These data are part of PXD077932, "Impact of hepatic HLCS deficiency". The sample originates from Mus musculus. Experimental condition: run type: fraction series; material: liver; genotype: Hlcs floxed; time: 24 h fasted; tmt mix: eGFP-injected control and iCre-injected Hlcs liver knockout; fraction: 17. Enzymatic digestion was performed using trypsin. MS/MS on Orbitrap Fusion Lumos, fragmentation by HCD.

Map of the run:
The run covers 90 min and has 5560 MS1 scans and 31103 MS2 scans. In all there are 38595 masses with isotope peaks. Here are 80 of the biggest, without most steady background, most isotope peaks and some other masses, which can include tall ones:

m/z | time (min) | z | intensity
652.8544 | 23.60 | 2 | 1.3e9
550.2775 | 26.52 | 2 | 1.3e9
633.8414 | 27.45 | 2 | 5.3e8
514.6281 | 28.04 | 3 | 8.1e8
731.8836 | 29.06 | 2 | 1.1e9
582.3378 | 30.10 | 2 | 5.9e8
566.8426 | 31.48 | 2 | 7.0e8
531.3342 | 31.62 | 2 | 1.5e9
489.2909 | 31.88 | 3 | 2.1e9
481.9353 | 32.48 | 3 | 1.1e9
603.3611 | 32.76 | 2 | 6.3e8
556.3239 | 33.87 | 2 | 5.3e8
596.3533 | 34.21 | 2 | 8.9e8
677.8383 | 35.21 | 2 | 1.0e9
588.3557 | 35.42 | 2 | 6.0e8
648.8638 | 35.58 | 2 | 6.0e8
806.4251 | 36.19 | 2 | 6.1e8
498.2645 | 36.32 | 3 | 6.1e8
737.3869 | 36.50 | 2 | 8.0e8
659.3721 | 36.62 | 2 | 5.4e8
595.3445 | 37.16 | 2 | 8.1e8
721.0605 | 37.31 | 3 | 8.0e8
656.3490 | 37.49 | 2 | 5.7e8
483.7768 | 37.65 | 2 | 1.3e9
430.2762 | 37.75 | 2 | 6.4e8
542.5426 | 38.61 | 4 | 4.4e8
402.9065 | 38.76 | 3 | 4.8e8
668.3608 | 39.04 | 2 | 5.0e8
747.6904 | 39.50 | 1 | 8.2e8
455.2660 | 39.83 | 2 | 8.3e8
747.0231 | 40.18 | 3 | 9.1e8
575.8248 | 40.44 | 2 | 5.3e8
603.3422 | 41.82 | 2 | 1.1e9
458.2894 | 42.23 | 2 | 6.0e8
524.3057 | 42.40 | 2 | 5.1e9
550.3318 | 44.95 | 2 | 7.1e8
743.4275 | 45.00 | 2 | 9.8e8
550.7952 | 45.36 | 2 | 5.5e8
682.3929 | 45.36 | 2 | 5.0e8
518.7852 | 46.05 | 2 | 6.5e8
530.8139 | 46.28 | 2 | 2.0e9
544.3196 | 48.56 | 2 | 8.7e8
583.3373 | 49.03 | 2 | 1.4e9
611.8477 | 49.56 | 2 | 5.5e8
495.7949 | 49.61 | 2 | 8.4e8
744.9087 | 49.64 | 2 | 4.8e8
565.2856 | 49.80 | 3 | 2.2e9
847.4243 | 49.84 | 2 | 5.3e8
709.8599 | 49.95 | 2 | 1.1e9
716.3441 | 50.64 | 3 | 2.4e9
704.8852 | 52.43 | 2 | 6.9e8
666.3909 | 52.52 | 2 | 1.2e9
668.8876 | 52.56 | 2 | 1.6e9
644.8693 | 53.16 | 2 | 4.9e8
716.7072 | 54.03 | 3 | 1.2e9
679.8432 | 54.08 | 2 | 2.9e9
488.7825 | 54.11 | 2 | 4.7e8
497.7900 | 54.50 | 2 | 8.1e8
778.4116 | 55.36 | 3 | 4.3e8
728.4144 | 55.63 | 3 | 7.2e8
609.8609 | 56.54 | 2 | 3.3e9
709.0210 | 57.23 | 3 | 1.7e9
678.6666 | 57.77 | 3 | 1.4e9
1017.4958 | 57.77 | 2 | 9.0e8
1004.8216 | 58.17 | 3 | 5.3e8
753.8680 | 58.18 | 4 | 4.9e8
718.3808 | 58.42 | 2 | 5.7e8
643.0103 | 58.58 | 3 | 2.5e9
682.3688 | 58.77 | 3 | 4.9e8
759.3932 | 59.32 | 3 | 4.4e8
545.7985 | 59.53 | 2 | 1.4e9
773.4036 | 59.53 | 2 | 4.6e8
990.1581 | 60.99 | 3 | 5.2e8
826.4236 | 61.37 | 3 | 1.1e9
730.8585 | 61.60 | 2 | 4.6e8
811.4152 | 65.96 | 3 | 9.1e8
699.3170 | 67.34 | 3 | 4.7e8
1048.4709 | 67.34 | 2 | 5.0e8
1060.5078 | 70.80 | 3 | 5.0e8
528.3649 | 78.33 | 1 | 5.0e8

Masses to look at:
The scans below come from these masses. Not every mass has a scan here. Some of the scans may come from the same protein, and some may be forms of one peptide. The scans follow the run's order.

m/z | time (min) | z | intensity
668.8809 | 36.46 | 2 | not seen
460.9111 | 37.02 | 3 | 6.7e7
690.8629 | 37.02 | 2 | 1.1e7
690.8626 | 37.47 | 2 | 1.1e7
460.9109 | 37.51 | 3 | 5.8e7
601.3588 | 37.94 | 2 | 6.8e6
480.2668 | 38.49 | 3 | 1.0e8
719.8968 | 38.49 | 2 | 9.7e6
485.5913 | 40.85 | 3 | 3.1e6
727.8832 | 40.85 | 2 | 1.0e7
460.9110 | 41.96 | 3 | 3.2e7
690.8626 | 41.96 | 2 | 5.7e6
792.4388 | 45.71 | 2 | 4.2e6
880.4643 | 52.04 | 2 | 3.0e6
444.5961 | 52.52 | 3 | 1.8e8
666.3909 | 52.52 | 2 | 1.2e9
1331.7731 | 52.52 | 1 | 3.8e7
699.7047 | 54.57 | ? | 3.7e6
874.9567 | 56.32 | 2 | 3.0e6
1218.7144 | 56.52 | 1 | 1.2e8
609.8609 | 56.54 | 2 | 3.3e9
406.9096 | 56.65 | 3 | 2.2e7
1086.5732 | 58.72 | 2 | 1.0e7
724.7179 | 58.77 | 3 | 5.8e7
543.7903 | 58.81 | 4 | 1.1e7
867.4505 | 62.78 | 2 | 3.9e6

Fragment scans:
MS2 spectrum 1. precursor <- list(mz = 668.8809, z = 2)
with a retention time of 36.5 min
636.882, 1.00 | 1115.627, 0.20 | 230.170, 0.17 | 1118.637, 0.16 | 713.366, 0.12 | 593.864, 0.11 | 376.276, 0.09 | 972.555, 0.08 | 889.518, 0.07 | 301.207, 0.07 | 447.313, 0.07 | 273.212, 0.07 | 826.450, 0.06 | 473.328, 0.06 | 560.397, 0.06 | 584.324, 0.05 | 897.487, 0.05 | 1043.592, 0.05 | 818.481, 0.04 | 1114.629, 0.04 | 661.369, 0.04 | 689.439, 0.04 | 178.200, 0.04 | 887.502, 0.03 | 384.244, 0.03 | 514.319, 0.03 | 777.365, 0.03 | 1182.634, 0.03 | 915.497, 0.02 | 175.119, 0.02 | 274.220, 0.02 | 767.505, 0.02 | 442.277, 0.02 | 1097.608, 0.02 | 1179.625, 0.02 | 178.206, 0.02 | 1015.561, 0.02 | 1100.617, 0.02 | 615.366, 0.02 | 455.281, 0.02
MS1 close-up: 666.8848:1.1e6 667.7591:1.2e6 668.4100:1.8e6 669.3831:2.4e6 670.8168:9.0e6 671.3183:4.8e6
Annotation: tag ion 230.170 | a1+ 273.212 | b1+ 301.207 | y1+ 376.276 | b2-CH4SO+ 384.244 | y2+ 447.313 | b3-CH4SO+ 455.281 | y3+ 560.397 | b4-CH4SO+ 584.324 | prec-CH4SO++ 636.882 | y4+ 689.439 | b5-CH4SO+ 713.366 | b5+ 777.365 | y5+ 818.481 | b6-CH4SO+ 826.450 | y6+ 889.518 | b7-CH4SO+ 897.487 | y7-CH4SO+ 972.555
Best match: [TMT6plex]-AM[Oxidation]AEELAK[TMT6plex]
Est. probability: 99%
From: FAST kinase domain-containing protein 4 (Tbrg4, Q91YM4)

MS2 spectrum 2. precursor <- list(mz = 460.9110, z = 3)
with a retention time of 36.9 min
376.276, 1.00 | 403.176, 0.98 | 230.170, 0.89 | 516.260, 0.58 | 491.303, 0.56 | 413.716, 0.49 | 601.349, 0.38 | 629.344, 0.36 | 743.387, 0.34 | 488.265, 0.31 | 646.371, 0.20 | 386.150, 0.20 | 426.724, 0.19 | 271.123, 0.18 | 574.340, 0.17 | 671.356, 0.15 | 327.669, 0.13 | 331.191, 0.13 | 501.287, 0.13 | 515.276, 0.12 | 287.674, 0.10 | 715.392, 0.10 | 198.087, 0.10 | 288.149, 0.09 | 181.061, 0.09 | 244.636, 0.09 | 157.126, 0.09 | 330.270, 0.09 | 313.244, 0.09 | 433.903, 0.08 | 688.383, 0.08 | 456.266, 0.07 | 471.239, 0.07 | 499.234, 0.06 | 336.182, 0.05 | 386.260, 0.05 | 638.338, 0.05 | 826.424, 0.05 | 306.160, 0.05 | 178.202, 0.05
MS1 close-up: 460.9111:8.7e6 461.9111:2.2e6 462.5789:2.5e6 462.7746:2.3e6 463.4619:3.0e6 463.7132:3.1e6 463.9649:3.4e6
Annotation: tag ion 230.170 | b2-NH3+ 271.123 | b2+ 288.149 | y1+ 376.276 | b3-NH3+ 386.150 | b3+ 403.176 | a4+ 488.265 | y2+ 491.303 | b4-NH3+ 499.234 | b4+ 516.260 | y3-CH4SO+ 574.340 | a5+ 601.349 | b5+ 629.344 | y3+ 638.338 | y4-CH4SO+ 688.383 | a6+ 715.392 | b6+ 743.387 | b7-CH4SO+ 826.424
Best match: MRDILNM[Oxidation]DK[TMT6plex]
Est. probability: 99%
From: Carbamoyl-phosphate synthase [ammonia], mitochondrial (Cps1, Q8C196)

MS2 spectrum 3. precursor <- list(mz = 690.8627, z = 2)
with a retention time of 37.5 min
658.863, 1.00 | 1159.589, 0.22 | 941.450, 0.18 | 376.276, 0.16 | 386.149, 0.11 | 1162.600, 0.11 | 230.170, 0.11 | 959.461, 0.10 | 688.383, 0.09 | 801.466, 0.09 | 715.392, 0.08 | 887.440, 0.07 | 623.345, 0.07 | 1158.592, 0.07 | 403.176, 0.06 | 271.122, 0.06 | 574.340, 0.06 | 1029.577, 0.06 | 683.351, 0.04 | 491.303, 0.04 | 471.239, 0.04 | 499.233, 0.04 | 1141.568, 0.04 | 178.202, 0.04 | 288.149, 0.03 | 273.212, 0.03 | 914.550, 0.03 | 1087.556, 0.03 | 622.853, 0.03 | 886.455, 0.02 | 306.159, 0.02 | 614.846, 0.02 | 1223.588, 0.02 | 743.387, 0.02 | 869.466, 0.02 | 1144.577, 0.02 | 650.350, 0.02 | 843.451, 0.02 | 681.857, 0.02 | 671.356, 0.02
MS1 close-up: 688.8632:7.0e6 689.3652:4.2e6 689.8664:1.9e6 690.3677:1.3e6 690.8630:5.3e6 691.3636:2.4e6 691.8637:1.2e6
The same neutral mass as scan 2, at another charge. Recurring here: scan 2's b2+, b3+, b6+, y1+ and y2+.
Annotation: tag ion 230.170 | b2-NH3+ 271.122 | b2+ 288.149 | y1+ 376.276 | b3-NH3+ 386.149 | b3+ 403.176 | y2+ 491.303 | b4-NH3+ 499.233 | y3-CH4SO+ 574.340 | prec-CH4SO++ 658.863 | prec-H2O++ 681.857 | y4-CH4SO+ 688.383 | a6+ 715.392 | b6+ 743.387 | y5-CH4SO+ 801.466 | y6-CH4SO+ 914.550 | b8-CH4SO+ 941.450 | y7-CH4SO+ 1029.577
Best match: MRDILNM[Oxidation]DK[TMT6plex]
Est. probability: 99%
From: Carbamoyl-phosphate synthase [ammonia], mitochondrial (Cps1, Q8C196)

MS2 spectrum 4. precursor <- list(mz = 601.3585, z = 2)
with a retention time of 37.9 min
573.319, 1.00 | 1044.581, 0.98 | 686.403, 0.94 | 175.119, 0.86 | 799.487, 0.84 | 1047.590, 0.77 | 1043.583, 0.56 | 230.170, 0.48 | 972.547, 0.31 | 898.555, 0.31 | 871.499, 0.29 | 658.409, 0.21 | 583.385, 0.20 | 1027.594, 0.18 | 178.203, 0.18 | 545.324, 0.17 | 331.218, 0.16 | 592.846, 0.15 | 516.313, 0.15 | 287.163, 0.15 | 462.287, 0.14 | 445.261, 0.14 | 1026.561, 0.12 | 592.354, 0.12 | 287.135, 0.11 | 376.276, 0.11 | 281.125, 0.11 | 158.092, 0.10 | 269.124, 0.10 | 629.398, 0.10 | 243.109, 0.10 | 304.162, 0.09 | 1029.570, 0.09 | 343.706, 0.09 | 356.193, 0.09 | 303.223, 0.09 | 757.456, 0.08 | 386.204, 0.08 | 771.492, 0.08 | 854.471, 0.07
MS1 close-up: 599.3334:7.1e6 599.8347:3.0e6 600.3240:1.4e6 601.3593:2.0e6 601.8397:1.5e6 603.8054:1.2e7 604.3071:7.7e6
Annotation: y1-NH3+ 158.092 | y1+ 175.119 | tag ion 230.170 | internal NQ 243.109 | y2-NH3+ 287.135 | a1+ 303.223 | y2+ 304.162 | b1+ 331.218 | internal NQI 356.193 | y3-NH3+ 386.204 | b2+ 445.261 | y4+ 516.313 | a3+ 545.324 | b3+ 573.319 | prec-H2O++ 592.354 | prec-NH3++ 592.846 | y5+ 629.398 | a4+ 658.409 | b4+ 686.403 | y6+ 757.456 | a5+ 771.492 | b5+ 799.487 | y7-NH3+ 854.471 | y7+ 871.499 | b6+ 898.555 | b7+ 1027.594
Best match: [TMT6plex]-TNQILVER
Est. probability: 99%
From: Carbamoyl-phosphate synthase [ammonia], mitochondrial (Cps1, Q8C196)

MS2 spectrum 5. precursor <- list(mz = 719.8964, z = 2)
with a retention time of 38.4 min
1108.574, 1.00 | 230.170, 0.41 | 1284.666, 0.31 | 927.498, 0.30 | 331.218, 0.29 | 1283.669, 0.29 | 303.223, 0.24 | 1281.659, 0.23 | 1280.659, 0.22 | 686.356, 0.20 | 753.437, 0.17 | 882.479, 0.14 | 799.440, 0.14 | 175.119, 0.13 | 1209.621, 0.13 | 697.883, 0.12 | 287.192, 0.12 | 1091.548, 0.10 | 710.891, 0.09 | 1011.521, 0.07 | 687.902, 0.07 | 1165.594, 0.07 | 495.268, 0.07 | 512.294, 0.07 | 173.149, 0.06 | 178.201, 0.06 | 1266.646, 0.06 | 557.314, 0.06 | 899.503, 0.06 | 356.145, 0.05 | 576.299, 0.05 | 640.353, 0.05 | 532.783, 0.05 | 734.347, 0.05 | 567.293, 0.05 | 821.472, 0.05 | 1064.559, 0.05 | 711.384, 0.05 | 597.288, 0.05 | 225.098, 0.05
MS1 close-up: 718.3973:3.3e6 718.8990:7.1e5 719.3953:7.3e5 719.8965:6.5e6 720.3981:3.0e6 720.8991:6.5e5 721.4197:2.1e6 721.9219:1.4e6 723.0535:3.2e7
Annotation: y1+ 175.119 | internal HS 225.098 | tag ion 230.170 | a1+ 303.223 | b1+ 331.218 | internal PEE 356.145 | y4-NH3+ 495.268 | y4+ 512.294 | b7++ 532.783 | b3+ 557.314 | b8-H2O++ 567.293 | b8++ 576.299 | internal PEELQ 597.288 | y5+ 640.353 | b4+ 686.356 | prec-H2O++ 710.891 | prec-NH3++ 711.384 | internal PEELQH 734.347 | y6+ 753.437 | b5+ 799.440 | y7+ 882.479 | a6+ 899.503 | b6+ 927.498 | y8+ 1011.521 | b7+ 1064.559 | y9-NH3+ 1091.548 | y9+ 1108.574
Best match: [TMT6plex]-TPEELQHSLR
Est. probability: 99%
From: 2-hydroxyacyl-CoA lyase 1 (Hacl1, Q9QXE0)

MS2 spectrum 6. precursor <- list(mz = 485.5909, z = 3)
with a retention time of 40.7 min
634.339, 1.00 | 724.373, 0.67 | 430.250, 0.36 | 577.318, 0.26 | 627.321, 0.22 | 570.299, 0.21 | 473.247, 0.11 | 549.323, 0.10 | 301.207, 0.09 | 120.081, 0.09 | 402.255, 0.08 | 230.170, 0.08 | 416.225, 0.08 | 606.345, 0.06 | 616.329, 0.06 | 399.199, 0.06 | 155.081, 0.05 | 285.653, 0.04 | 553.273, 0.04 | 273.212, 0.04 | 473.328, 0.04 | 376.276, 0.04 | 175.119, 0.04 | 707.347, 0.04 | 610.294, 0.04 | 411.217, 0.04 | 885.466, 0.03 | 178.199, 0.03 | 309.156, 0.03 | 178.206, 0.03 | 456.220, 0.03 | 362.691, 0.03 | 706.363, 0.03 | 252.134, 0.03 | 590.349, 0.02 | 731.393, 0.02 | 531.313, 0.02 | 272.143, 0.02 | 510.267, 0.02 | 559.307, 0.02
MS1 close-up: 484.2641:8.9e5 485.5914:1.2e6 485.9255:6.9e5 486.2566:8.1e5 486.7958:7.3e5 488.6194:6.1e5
Annotation: Imm-F 120.081 | internal GP 155.081 | y1+ 175.119 | tag ion 230.170 | internal GPP 252.134 | a1+ 273.212 | y6++ 285.653 | b1+ 301.207 | internal GPPG 309.156 | y8++ 362.691 | y4-NH3+ 399.199 | a2+ 402.255 | y9++ 411.217 | y4+ 416.225 | b2+ 430.250 | y5-NH3+ 456.220 | y5+ 473.247 | a3+ 549.323 | y6-NH3+ 553.273 | b3-H2O+ 559.307 | y6+ 570.299 | b3+ 577.318 | a4+ 606.345 | y7-NH3+ 610.294 | b4-H2O+ 616.329 | y7+ 627.321 | b4+ 634.339 | y8-H2O+ 706.363 | y8-NH3+ 707.347 | y8+ 724.373 | b5+ 731.393 | b7+ 885.466
Best match: [TMT6plex]-AEFGPPGPGPGSR
Est. probability: 99%
From: Aminopeptidase B (Rnpep, Q8VCT3)

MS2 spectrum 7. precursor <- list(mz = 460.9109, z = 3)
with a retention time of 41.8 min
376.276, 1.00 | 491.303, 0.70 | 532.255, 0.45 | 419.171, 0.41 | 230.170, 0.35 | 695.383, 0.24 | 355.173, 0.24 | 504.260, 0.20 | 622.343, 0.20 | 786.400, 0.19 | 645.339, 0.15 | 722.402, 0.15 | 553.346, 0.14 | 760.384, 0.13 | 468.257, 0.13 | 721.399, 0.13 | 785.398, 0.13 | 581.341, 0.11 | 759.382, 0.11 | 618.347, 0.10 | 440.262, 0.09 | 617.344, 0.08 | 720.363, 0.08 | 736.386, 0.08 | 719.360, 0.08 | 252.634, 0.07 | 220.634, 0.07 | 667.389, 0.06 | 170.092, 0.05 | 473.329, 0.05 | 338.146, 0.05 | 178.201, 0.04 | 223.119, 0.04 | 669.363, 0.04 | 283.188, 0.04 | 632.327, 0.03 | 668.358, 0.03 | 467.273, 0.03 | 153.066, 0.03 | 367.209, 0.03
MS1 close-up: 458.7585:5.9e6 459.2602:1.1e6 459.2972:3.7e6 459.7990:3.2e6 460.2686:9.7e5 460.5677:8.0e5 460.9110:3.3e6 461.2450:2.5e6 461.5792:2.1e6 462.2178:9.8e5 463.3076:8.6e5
Annotation: tag ion 230.170 | b3-CH4SO+ 355.173 | y1+ 376.276 | b3+ 419.171 | b4-CH4SO+ 468.257 | y2+ 491.303 | a4+ 504.260 | b4+ 532.255 | b5-CH4SO+ 581.341 | y8++ 617.344 | y3+ 622.343 | b5+ 645.339 | b6-CH4SO+ 695.383 | y4-NH3+ 719.360 | y4+ 736.386 | b6+ 759.382
Best match: M[Oxidation]RDILNMDK[TMT6plex]
Est. probability: 99%
From: Carbamoyl-phosphate synthase [ammonia], mitochondrial (Cps1, Q8C196)

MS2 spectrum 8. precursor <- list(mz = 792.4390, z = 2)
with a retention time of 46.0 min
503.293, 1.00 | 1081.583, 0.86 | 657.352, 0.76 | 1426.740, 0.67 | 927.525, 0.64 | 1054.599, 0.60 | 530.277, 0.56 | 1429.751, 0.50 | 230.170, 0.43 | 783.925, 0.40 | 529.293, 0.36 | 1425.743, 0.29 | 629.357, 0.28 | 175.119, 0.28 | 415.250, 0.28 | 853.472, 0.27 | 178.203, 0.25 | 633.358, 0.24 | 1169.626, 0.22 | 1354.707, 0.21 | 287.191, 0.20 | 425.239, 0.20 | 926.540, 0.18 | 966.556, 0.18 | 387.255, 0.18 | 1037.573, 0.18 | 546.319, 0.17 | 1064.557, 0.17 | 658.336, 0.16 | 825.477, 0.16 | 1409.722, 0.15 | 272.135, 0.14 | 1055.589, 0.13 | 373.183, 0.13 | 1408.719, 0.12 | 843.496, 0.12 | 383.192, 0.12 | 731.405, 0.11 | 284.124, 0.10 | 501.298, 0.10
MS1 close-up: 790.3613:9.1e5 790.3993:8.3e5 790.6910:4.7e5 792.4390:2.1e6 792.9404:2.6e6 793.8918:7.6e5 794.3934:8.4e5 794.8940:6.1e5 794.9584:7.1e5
Annotation: y1+ 175.119 | tag ion 230.170 | y2-NH3+ 272.135 | b1+ 287.191 | y3-NH3+ 373.183 | a2+ 387.255 | b2+ 415.250 | internal PVLN[Deamidated] 425.239 | a3+ 501.298 | y4+ 503.293 | b3+ 529.293 | a4+ 629.357 | b4+ 657.352 | y6+ 731.405 | prec-NH3++ 783.925 | a6+ 825.477 | b6+ 853.472 | y8+ 927.525 | b7+ 966.556 | y9-H2O+ 1037.573 | y9+ 1055.589 | b8-NH3+ 1064.557 | b8+ 1081.583 | y10+ 1169.626
Best match: [TMT6plex]-GQNQPVLN[Deamidated]ITNR
Est. probability: 99%
From: Carbamoyl-phosphate synthase [ammonia], mitochondrial (Cps1, Q8C196)

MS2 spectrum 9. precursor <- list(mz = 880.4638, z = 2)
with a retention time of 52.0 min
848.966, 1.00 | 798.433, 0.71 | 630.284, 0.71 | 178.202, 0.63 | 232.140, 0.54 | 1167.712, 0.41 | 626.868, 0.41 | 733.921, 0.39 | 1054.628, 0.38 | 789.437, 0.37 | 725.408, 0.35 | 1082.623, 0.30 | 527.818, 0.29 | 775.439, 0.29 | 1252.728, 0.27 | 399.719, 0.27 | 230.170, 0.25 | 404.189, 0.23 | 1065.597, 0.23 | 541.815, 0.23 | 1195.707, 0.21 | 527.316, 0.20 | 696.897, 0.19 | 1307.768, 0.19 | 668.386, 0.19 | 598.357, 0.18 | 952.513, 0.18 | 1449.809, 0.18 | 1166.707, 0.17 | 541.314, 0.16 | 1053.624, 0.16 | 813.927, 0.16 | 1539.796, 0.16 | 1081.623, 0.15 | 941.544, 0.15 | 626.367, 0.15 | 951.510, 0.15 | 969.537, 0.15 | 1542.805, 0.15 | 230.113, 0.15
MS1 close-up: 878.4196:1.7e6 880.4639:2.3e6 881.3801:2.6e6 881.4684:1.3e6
Annotation: y2-H2O+ 230.113 | tag ion 230.170 | b8++ 541.314 | b10++ 626.367 | b5+ 798.433 | b7-NH3+ 951.510 | a8+ 1053.624 | b8+ 1081.623
Best match: [TMT6plex]-AERPDGLILGM[Oxidation]GGQT
Est. probability: 60%
From: Carbamoyl-phosphate synthase [ammonia], mitochondrial (Cps1, Q8C196), if the peptide is right

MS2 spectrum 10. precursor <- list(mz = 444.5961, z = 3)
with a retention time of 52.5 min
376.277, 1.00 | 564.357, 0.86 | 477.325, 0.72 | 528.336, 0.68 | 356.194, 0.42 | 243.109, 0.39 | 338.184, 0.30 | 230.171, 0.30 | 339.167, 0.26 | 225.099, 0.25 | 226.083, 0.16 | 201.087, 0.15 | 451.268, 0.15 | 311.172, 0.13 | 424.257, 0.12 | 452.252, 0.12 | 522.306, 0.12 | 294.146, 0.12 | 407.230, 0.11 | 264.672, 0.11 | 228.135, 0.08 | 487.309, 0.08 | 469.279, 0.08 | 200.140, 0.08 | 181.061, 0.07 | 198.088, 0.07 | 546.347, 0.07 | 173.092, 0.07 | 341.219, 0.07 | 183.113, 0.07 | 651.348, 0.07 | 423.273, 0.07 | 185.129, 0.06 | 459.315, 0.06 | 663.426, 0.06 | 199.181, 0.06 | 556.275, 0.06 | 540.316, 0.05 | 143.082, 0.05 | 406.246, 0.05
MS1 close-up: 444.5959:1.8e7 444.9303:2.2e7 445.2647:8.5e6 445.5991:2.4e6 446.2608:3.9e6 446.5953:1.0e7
Annotation: internal AE-CO 173.092 | internal IA 185.129 | internal NL-CO 200.140 | internal AE 201.087 | b2-H2O+ 225.099 | b2-NH3+ 226.083 | internal NL 228.135 | tag ion 230.171 | b2+ 243.109 | b3-H2O+ 338.184 | b3-NH3+ 339.167 | internal NLI 341.219 | b3+ 356.194 | y1+ 376.277 | b4-H2O+ 451.268 | b4-NH3+ 452.252 | y2-H2O+ 459.315 | b4+ 469.279 | y2+ 477.325 | b5-H2O+ 522.306 | b5+ 540.316 | y3-H2O+ 546.347 | y3+ 564.357 | b6-H2O+ 651.348 | y4+ 663.426
Best match: QNLIAEVSTK[TMT6plex]
Est. probability: 99%
From: Carbamoyl-phosphate synthase [ammonia], mitochondrial (Cps1, Q8C196)

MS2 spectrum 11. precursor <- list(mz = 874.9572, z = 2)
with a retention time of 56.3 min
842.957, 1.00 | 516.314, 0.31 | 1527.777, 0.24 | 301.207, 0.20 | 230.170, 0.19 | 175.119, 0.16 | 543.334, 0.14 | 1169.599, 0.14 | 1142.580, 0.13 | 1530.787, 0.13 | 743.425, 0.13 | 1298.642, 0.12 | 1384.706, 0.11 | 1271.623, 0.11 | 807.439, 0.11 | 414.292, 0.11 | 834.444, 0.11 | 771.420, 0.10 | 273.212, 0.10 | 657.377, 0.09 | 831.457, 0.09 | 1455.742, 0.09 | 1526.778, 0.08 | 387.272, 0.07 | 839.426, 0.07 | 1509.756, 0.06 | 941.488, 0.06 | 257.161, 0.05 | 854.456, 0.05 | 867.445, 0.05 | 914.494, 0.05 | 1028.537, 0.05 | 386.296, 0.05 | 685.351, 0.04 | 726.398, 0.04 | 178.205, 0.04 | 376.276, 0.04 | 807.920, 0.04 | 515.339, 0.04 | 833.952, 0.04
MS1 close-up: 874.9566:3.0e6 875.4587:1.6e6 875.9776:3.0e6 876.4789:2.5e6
Annotation: y1+ 175.119 | tag ion 230.170 | y2-NH3+ 257.161 | a1+ 273.212 | b1+ 301.207 | a2+ 386.296 | y3+ 387.272 | b2+ 414.292 | a3+ 515.339 | y4+ 516.314 | b3+ 543.334 | b4+ 657.377 | a5+ 743.425 | b5+ 771.420 | y7+ 831.457 | prec-CH4SO++ 842.957 | b6-CH4SO+ 854.456 | y8-CH4SO+ 914.494 | b7-CH4SO+ 941.488 | y9-CH4SO+ 1028.537 | y10-CH4SO+ 1142.580 | b9-CH4SO+ 1169.599 | y11-CH4SO+ 1271.623 | b10-CH4SO+ 1298.642 | y12-CH4SO+ 1384.706
Best match: [TMT6plex]-ALENNM[Oxidation]SLDEIVR
Est. probability: 99%
From: Carbamoyl-phosphate synthase [ammonia], mitochondrial (Cps1, Q8C196)

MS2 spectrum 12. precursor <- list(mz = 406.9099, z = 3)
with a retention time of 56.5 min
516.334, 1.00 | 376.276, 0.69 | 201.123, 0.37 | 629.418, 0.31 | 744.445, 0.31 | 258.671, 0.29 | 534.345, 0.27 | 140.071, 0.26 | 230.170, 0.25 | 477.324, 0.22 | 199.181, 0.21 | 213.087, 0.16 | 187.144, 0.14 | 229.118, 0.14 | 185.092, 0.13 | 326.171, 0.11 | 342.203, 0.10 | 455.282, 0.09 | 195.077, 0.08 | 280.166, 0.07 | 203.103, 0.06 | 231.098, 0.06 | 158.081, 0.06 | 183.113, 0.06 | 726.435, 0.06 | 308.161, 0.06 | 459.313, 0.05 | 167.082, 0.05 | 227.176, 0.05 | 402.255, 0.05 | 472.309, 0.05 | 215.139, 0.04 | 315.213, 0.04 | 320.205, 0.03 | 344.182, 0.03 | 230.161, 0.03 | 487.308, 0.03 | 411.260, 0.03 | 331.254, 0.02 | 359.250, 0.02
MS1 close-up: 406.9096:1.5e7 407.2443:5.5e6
Annotation: internal TL-CO 187.144 | internal LI-CO 199.181 | internal ID-CO 201.123 | a2+ 203.103 | b2-H2O+ 213.087 | internal TL 215.139 | internal LI 227.176 | internal ID 229.118 | y2-H2O++ 230.161 | tag ion 230.170 | b2+ 231.098 | y3-H2O++ 258.671 | y4-H2O++ 315.213 | b3-H2O+ 326.171 | internal LID 342.203 | b3+ 344.182 | y1-NH3+ 359.250 | y1+ 376.276 | y2-H2O+ 459.313 | y2+ 477.324 | y3-H2O+ 516.334 | y3+ 534.345 | y4-H2O+ 629.418 | y5-H2O+ 744.445
Best match: ETLIDLGTK[TMT6plex]
Est. probability: 99%
From: Carbamoyl-phosphate synthase [ammonia], mitochondrial (Cps1, Q8C196)

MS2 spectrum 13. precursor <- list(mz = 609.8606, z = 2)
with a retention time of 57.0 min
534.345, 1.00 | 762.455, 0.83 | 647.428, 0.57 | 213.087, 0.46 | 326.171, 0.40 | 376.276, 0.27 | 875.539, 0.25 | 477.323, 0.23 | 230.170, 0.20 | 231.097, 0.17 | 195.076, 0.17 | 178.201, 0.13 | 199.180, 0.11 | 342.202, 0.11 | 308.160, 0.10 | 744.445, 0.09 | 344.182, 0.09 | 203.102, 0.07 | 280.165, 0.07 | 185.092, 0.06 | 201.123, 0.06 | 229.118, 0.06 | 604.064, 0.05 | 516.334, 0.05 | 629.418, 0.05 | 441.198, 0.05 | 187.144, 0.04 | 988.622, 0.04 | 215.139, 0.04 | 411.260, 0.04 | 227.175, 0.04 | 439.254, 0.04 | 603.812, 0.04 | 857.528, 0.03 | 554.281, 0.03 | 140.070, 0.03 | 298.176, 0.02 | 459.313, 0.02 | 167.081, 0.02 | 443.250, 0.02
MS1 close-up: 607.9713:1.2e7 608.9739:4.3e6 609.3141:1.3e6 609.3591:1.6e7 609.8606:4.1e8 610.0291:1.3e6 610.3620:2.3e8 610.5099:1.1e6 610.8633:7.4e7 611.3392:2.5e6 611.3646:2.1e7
The same neutral mass as scan 12, at another charge and at about the same time. The peaks in common include that scan's b2+, b3+, y1+, y2+ and y3+.
Annotation: internal TL-CO 187.144 | internal LI-CO 199.180 | internal ID-CO 201.123 | a2+ 203.102 | b2-H2O+ 213.087 | internal TL 215.139 | internal LI 227.175 | internal ID 229.118 | tag ion 230.170 | b2+ 231.097 | b3-H2O+ 326.171 | internal LID 342.202 | b3+ 344.182 | y1+ 376.276 | b4-H2O+ 439.254 | internal TLID 443.250 | y2-H2O+ 459.313 | y2+ 477.323 | y3-H2O+ 516.334 | y3+ 534.345 | b5-H2O+ 554.281 | y4-H2O+ 629.418 | y4+ 647.428 | y5-H2O+ 744.445 | y5+ 762.455 | y6-H2O+ 857.528 | y6+ 875.539 | y7+ 988.622
Best match: ETLIDLGTK[TMT6plex]
Est. probability: 99%
From: Carbamoyl-phosphate synthase [ammonia], mitochondrial (Cps1, Q8C196)

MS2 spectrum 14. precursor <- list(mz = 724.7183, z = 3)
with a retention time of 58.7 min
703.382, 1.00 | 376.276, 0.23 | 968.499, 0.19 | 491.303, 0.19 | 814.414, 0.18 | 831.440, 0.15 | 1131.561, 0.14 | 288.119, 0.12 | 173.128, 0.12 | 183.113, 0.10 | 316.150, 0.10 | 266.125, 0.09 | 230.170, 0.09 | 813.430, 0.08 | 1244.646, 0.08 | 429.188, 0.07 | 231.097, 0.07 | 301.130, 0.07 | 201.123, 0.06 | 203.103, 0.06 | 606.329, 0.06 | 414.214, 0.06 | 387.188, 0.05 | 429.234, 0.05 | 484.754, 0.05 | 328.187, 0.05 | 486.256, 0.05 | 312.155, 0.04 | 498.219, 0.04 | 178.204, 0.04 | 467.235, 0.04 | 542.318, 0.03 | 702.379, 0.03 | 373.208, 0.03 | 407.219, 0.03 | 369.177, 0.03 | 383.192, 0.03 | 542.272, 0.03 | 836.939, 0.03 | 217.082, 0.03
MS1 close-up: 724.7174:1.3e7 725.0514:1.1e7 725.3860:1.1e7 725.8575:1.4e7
Annotation: a2+ 173.128 | b2-H2O+ 183.113 | b2+ 201.123 | internal TE-CO 203.103 | internal TD 217.082 | tag ion 230.170 | internal TE 231.097 | internal HQ 266.125 | internal TEG 288.119 | internal YH 301.130 | b3-H2O+ 312.155 | internal TDV 316.150 | internal DVI 328.187 | b4-H2O+ 369.177 | y1+ 376.276 | b4+ 387.188 | y5-H2O++ 407.219 | internal LYH 414.214 | internal YHQ 429.188 | internal LTDV 429.234 | y6++ 484.754 | y2+ 491.303 | internal LYHQ 542.272 | y3+ 606.329 | y4+ 703.382 | y5-H2O+ 813.430 | y5-NH3+ 814.414 | y5+ 831.440 | y12++ 836.939 | y6+ 968.499 | y7+ 1131.561 | y8+ 1244.646
Best match: VTEGLTDVILYHQPDDK[TMT6plex]
Est. probability: 99%
From: Heterogeneous nuclear ribonucleoprotein Q (Syncrip, Q7TMK9)

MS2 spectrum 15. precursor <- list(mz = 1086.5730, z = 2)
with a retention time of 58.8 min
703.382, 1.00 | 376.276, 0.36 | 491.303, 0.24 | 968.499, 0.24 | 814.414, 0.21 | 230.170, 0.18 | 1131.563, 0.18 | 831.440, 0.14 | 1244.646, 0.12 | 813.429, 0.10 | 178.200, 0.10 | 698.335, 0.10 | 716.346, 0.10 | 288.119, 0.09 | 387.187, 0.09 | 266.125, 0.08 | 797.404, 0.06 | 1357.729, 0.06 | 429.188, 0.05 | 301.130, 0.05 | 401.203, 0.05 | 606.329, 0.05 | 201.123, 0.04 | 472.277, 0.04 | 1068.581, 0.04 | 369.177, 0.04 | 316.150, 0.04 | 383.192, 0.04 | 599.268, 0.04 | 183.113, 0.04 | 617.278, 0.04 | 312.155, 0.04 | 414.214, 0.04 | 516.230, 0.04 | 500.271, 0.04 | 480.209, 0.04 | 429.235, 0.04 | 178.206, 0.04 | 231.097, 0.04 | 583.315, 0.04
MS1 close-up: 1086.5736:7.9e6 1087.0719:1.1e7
The same neutral mass as scan 14, at another charge and at about the same time. The peaks in common include that scan's y1+, y2+, y3+, y4+, y5+, y6+, y7+ and y8+.
Annotation: b2-H2O+ 183.113 | b2+ 201.123 | tag ion 230.170 | internal TE 231.097 | internal HQ 266.125 | internal TEG 288.119 | internal YH 301.130 | b3-H2O+ 312.155 | internal TDV 316.150 | b4-H2O+ 369.177 | y1+ 376.276 | b4+ 387.187 | internal TEGL 401.203 | internal LYH 414.214 | internal YHQ 429.188 | internal LTDV 429.235 | a5+ 472.277 | y2+ 491.303 | b5+ 500.271 | y3+ 606.329 | b7-H2O+ 698.335 | y4+ 703.382 | b7+ 716.346 | b8-H2O+ 797.404 | y5-H2O+ 813.429 | y5-NH3+ 814.414 | y5+ 831.440 | y6+ 968.499 | y7+ 1131.563 | y8+ 1244.646 | y9+ 1357.729
Best match: VTEGLTDVILYHQPDDK[TMT6plex]
Est. probability: 99%
From: Heterogeneous nuclear ribonucleoprotein Q (Syncrip, Q7TMK9)

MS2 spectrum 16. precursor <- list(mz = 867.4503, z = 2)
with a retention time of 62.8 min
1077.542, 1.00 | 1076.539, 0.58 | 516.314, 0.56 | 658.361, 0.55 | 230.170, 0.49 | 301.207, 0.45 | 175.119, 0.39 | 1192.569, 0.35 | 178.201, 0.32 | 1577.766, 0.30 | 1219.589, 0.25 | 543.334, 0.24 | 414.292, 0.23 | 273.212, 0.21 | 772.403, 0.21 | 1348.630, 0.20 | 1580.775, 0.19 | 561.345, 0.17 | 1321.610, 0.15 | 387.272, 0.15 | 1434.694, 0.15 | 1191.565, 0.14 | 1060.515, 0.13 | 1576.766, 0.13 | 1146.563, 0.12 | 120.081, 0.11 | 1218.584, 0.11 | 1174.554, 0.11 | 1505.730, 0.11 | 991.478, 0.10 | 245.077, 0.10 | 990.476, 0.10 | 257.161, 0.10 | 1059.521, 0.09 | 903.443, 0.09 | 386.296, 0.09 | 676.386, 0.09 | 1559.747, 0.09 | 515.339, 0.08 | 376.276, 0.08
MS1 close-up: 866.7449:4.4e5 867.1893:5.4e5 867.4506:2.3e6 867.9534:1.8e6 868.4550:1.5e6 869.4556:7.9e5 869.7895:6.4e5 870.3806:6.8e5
Compared with scan 11, this peptide measures about 15.01 Da lighter. Shared peaks include that scan's b1+, b2+, b3+, y1+, y3+ and y4+.
Annotation: y1+ 175.119 | tag ion 230.170 | internal EN[Deamidated] 245.077 | y2-NH3+ 257.161 | a1+ 273.212 | b1+ 301.207 | a2+ 386.296 | y3+ 387.272 | b2+ 414.292 | a3+ 515.339 | y4+ 516.314 | b3+ 543.334 | b4+ 658.361 | b5+ 772.403 | b6+ 903.443 | b7+ 990.476 | b7+ iso1 991.478 | y9-NH3+ 1059.521 | y9+ 1076.539 | y10+ 1191.565 | b9+ 1218.584
Best match: [TMT6plex]-ALEN[Deamidated]NMSLDEIVR
Est. probability: 99%
From: Carbamoyl-phosphate synthase [ammonia], mitochondrial (Cps1, Q8C196)

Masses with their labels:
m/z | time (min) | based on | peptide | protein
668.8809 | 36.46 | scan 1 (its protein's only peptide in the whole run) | [TMT6plex]-AM[Oxidation]AEELAK[TMT6plex] | Tbrg4 (rests on one peptide)
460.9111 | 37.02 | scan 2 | MRDILNM[Oxidation]DK[TMT6plex] | Cps1
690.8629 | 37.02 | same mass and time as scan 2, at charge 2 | MRDILNM[Oxidation]DK[TMT6plex] | Cps1
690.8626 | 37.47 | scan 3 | MRDILNM[Oxidation]DK[TMT6plex] | Cps1
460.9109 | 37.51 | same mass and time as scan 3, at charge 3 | MRDILNM[Oxidation]DK[TMT6plex] | Cps1
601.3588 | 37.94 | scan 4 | [TMT6plex]-TNQILVER | Cps1
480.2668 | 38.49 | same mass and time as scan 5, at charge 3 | [TMT6plex]-TPEELQHSLR | Hacl1
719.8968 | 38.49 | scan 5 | [TMT6plex]-TPEELQHSLR | Hacl1
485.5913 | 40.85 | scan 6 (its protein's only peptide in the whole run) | [TMT6plex]-AEFGPPGPGPGSR | Rnpep (rests on one peptide)
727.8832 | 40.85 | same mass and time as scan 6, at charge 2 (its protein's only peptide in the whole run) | [TMT6plex]-AEFGPPGPGPGSR | Rnpep (rests on one peptide)
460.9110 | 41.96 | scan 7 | M[Oxidation]RDILNMDK[TMT6plex] | Cps1
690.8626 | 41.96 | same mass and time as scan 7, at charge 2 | M[Oxidation]RDILNMDK[TMT6plex] | Cps1
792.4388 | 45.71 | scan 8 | [TMT6plex]-GQNQPVLN[Deamidated]ITNR | Cps1
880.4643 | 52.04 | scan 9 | [TMT6plex]-AERPDGLILGM[Oxidation]GGQT (uncertain) | Cps1, if the peptide is right
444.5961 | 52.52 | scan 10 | QNLIAEVSTK[TMT6plex] | Cps1
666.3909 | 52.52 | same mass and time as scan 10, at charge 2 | QNLIAEVSTK[TMT6plex] | Cps1
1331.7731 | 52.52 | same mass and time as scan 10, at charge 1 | QNLIAEVSTK[TMT6plex] | Cps1
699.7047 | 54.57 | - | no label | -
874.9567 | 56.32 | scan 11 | [TMT6plex]-ALENNM[Oxidation]SLDEIVR | Cps1
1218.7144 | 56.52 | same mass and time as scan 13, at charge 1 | ETLIDLGTK[TMT6plex] | Cps1
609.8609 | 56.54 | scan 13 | ETLIDLGTK[TMT6plex] | Cps1
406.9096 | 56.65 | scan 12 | ETLIDLGTK[TMT6plex] | Cps1
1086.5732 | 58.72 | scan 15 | VTEGLTDVILYHQPDDK[TMT6plex] | Syncrip
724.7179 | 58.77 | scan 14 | VTEGLTDVILYHQPDDK[TMT6plex] | Syncrip
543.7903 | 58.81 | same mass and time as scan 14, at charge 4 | VTEGLTDVILYHQPDDK[TMT6plex] | Syncrip
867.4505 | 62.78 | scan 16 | [TMT6plex]-ALEN[Deamidated]NMSLDEIVR | Cps1

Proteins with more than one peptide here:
- Scans 2, 3, 4, 7, 8, 10, 11, 12, 13 and 16: 6 peptides of Carbamoyl-phosphate synthase [ammonia], mitochondrial (Cps1, Q8C196). These scans cover residues 198-207, 317-328, 604-612, 617-624, 857-869 and 881-889 of its 1500 residues. Scan 9 may belong here too.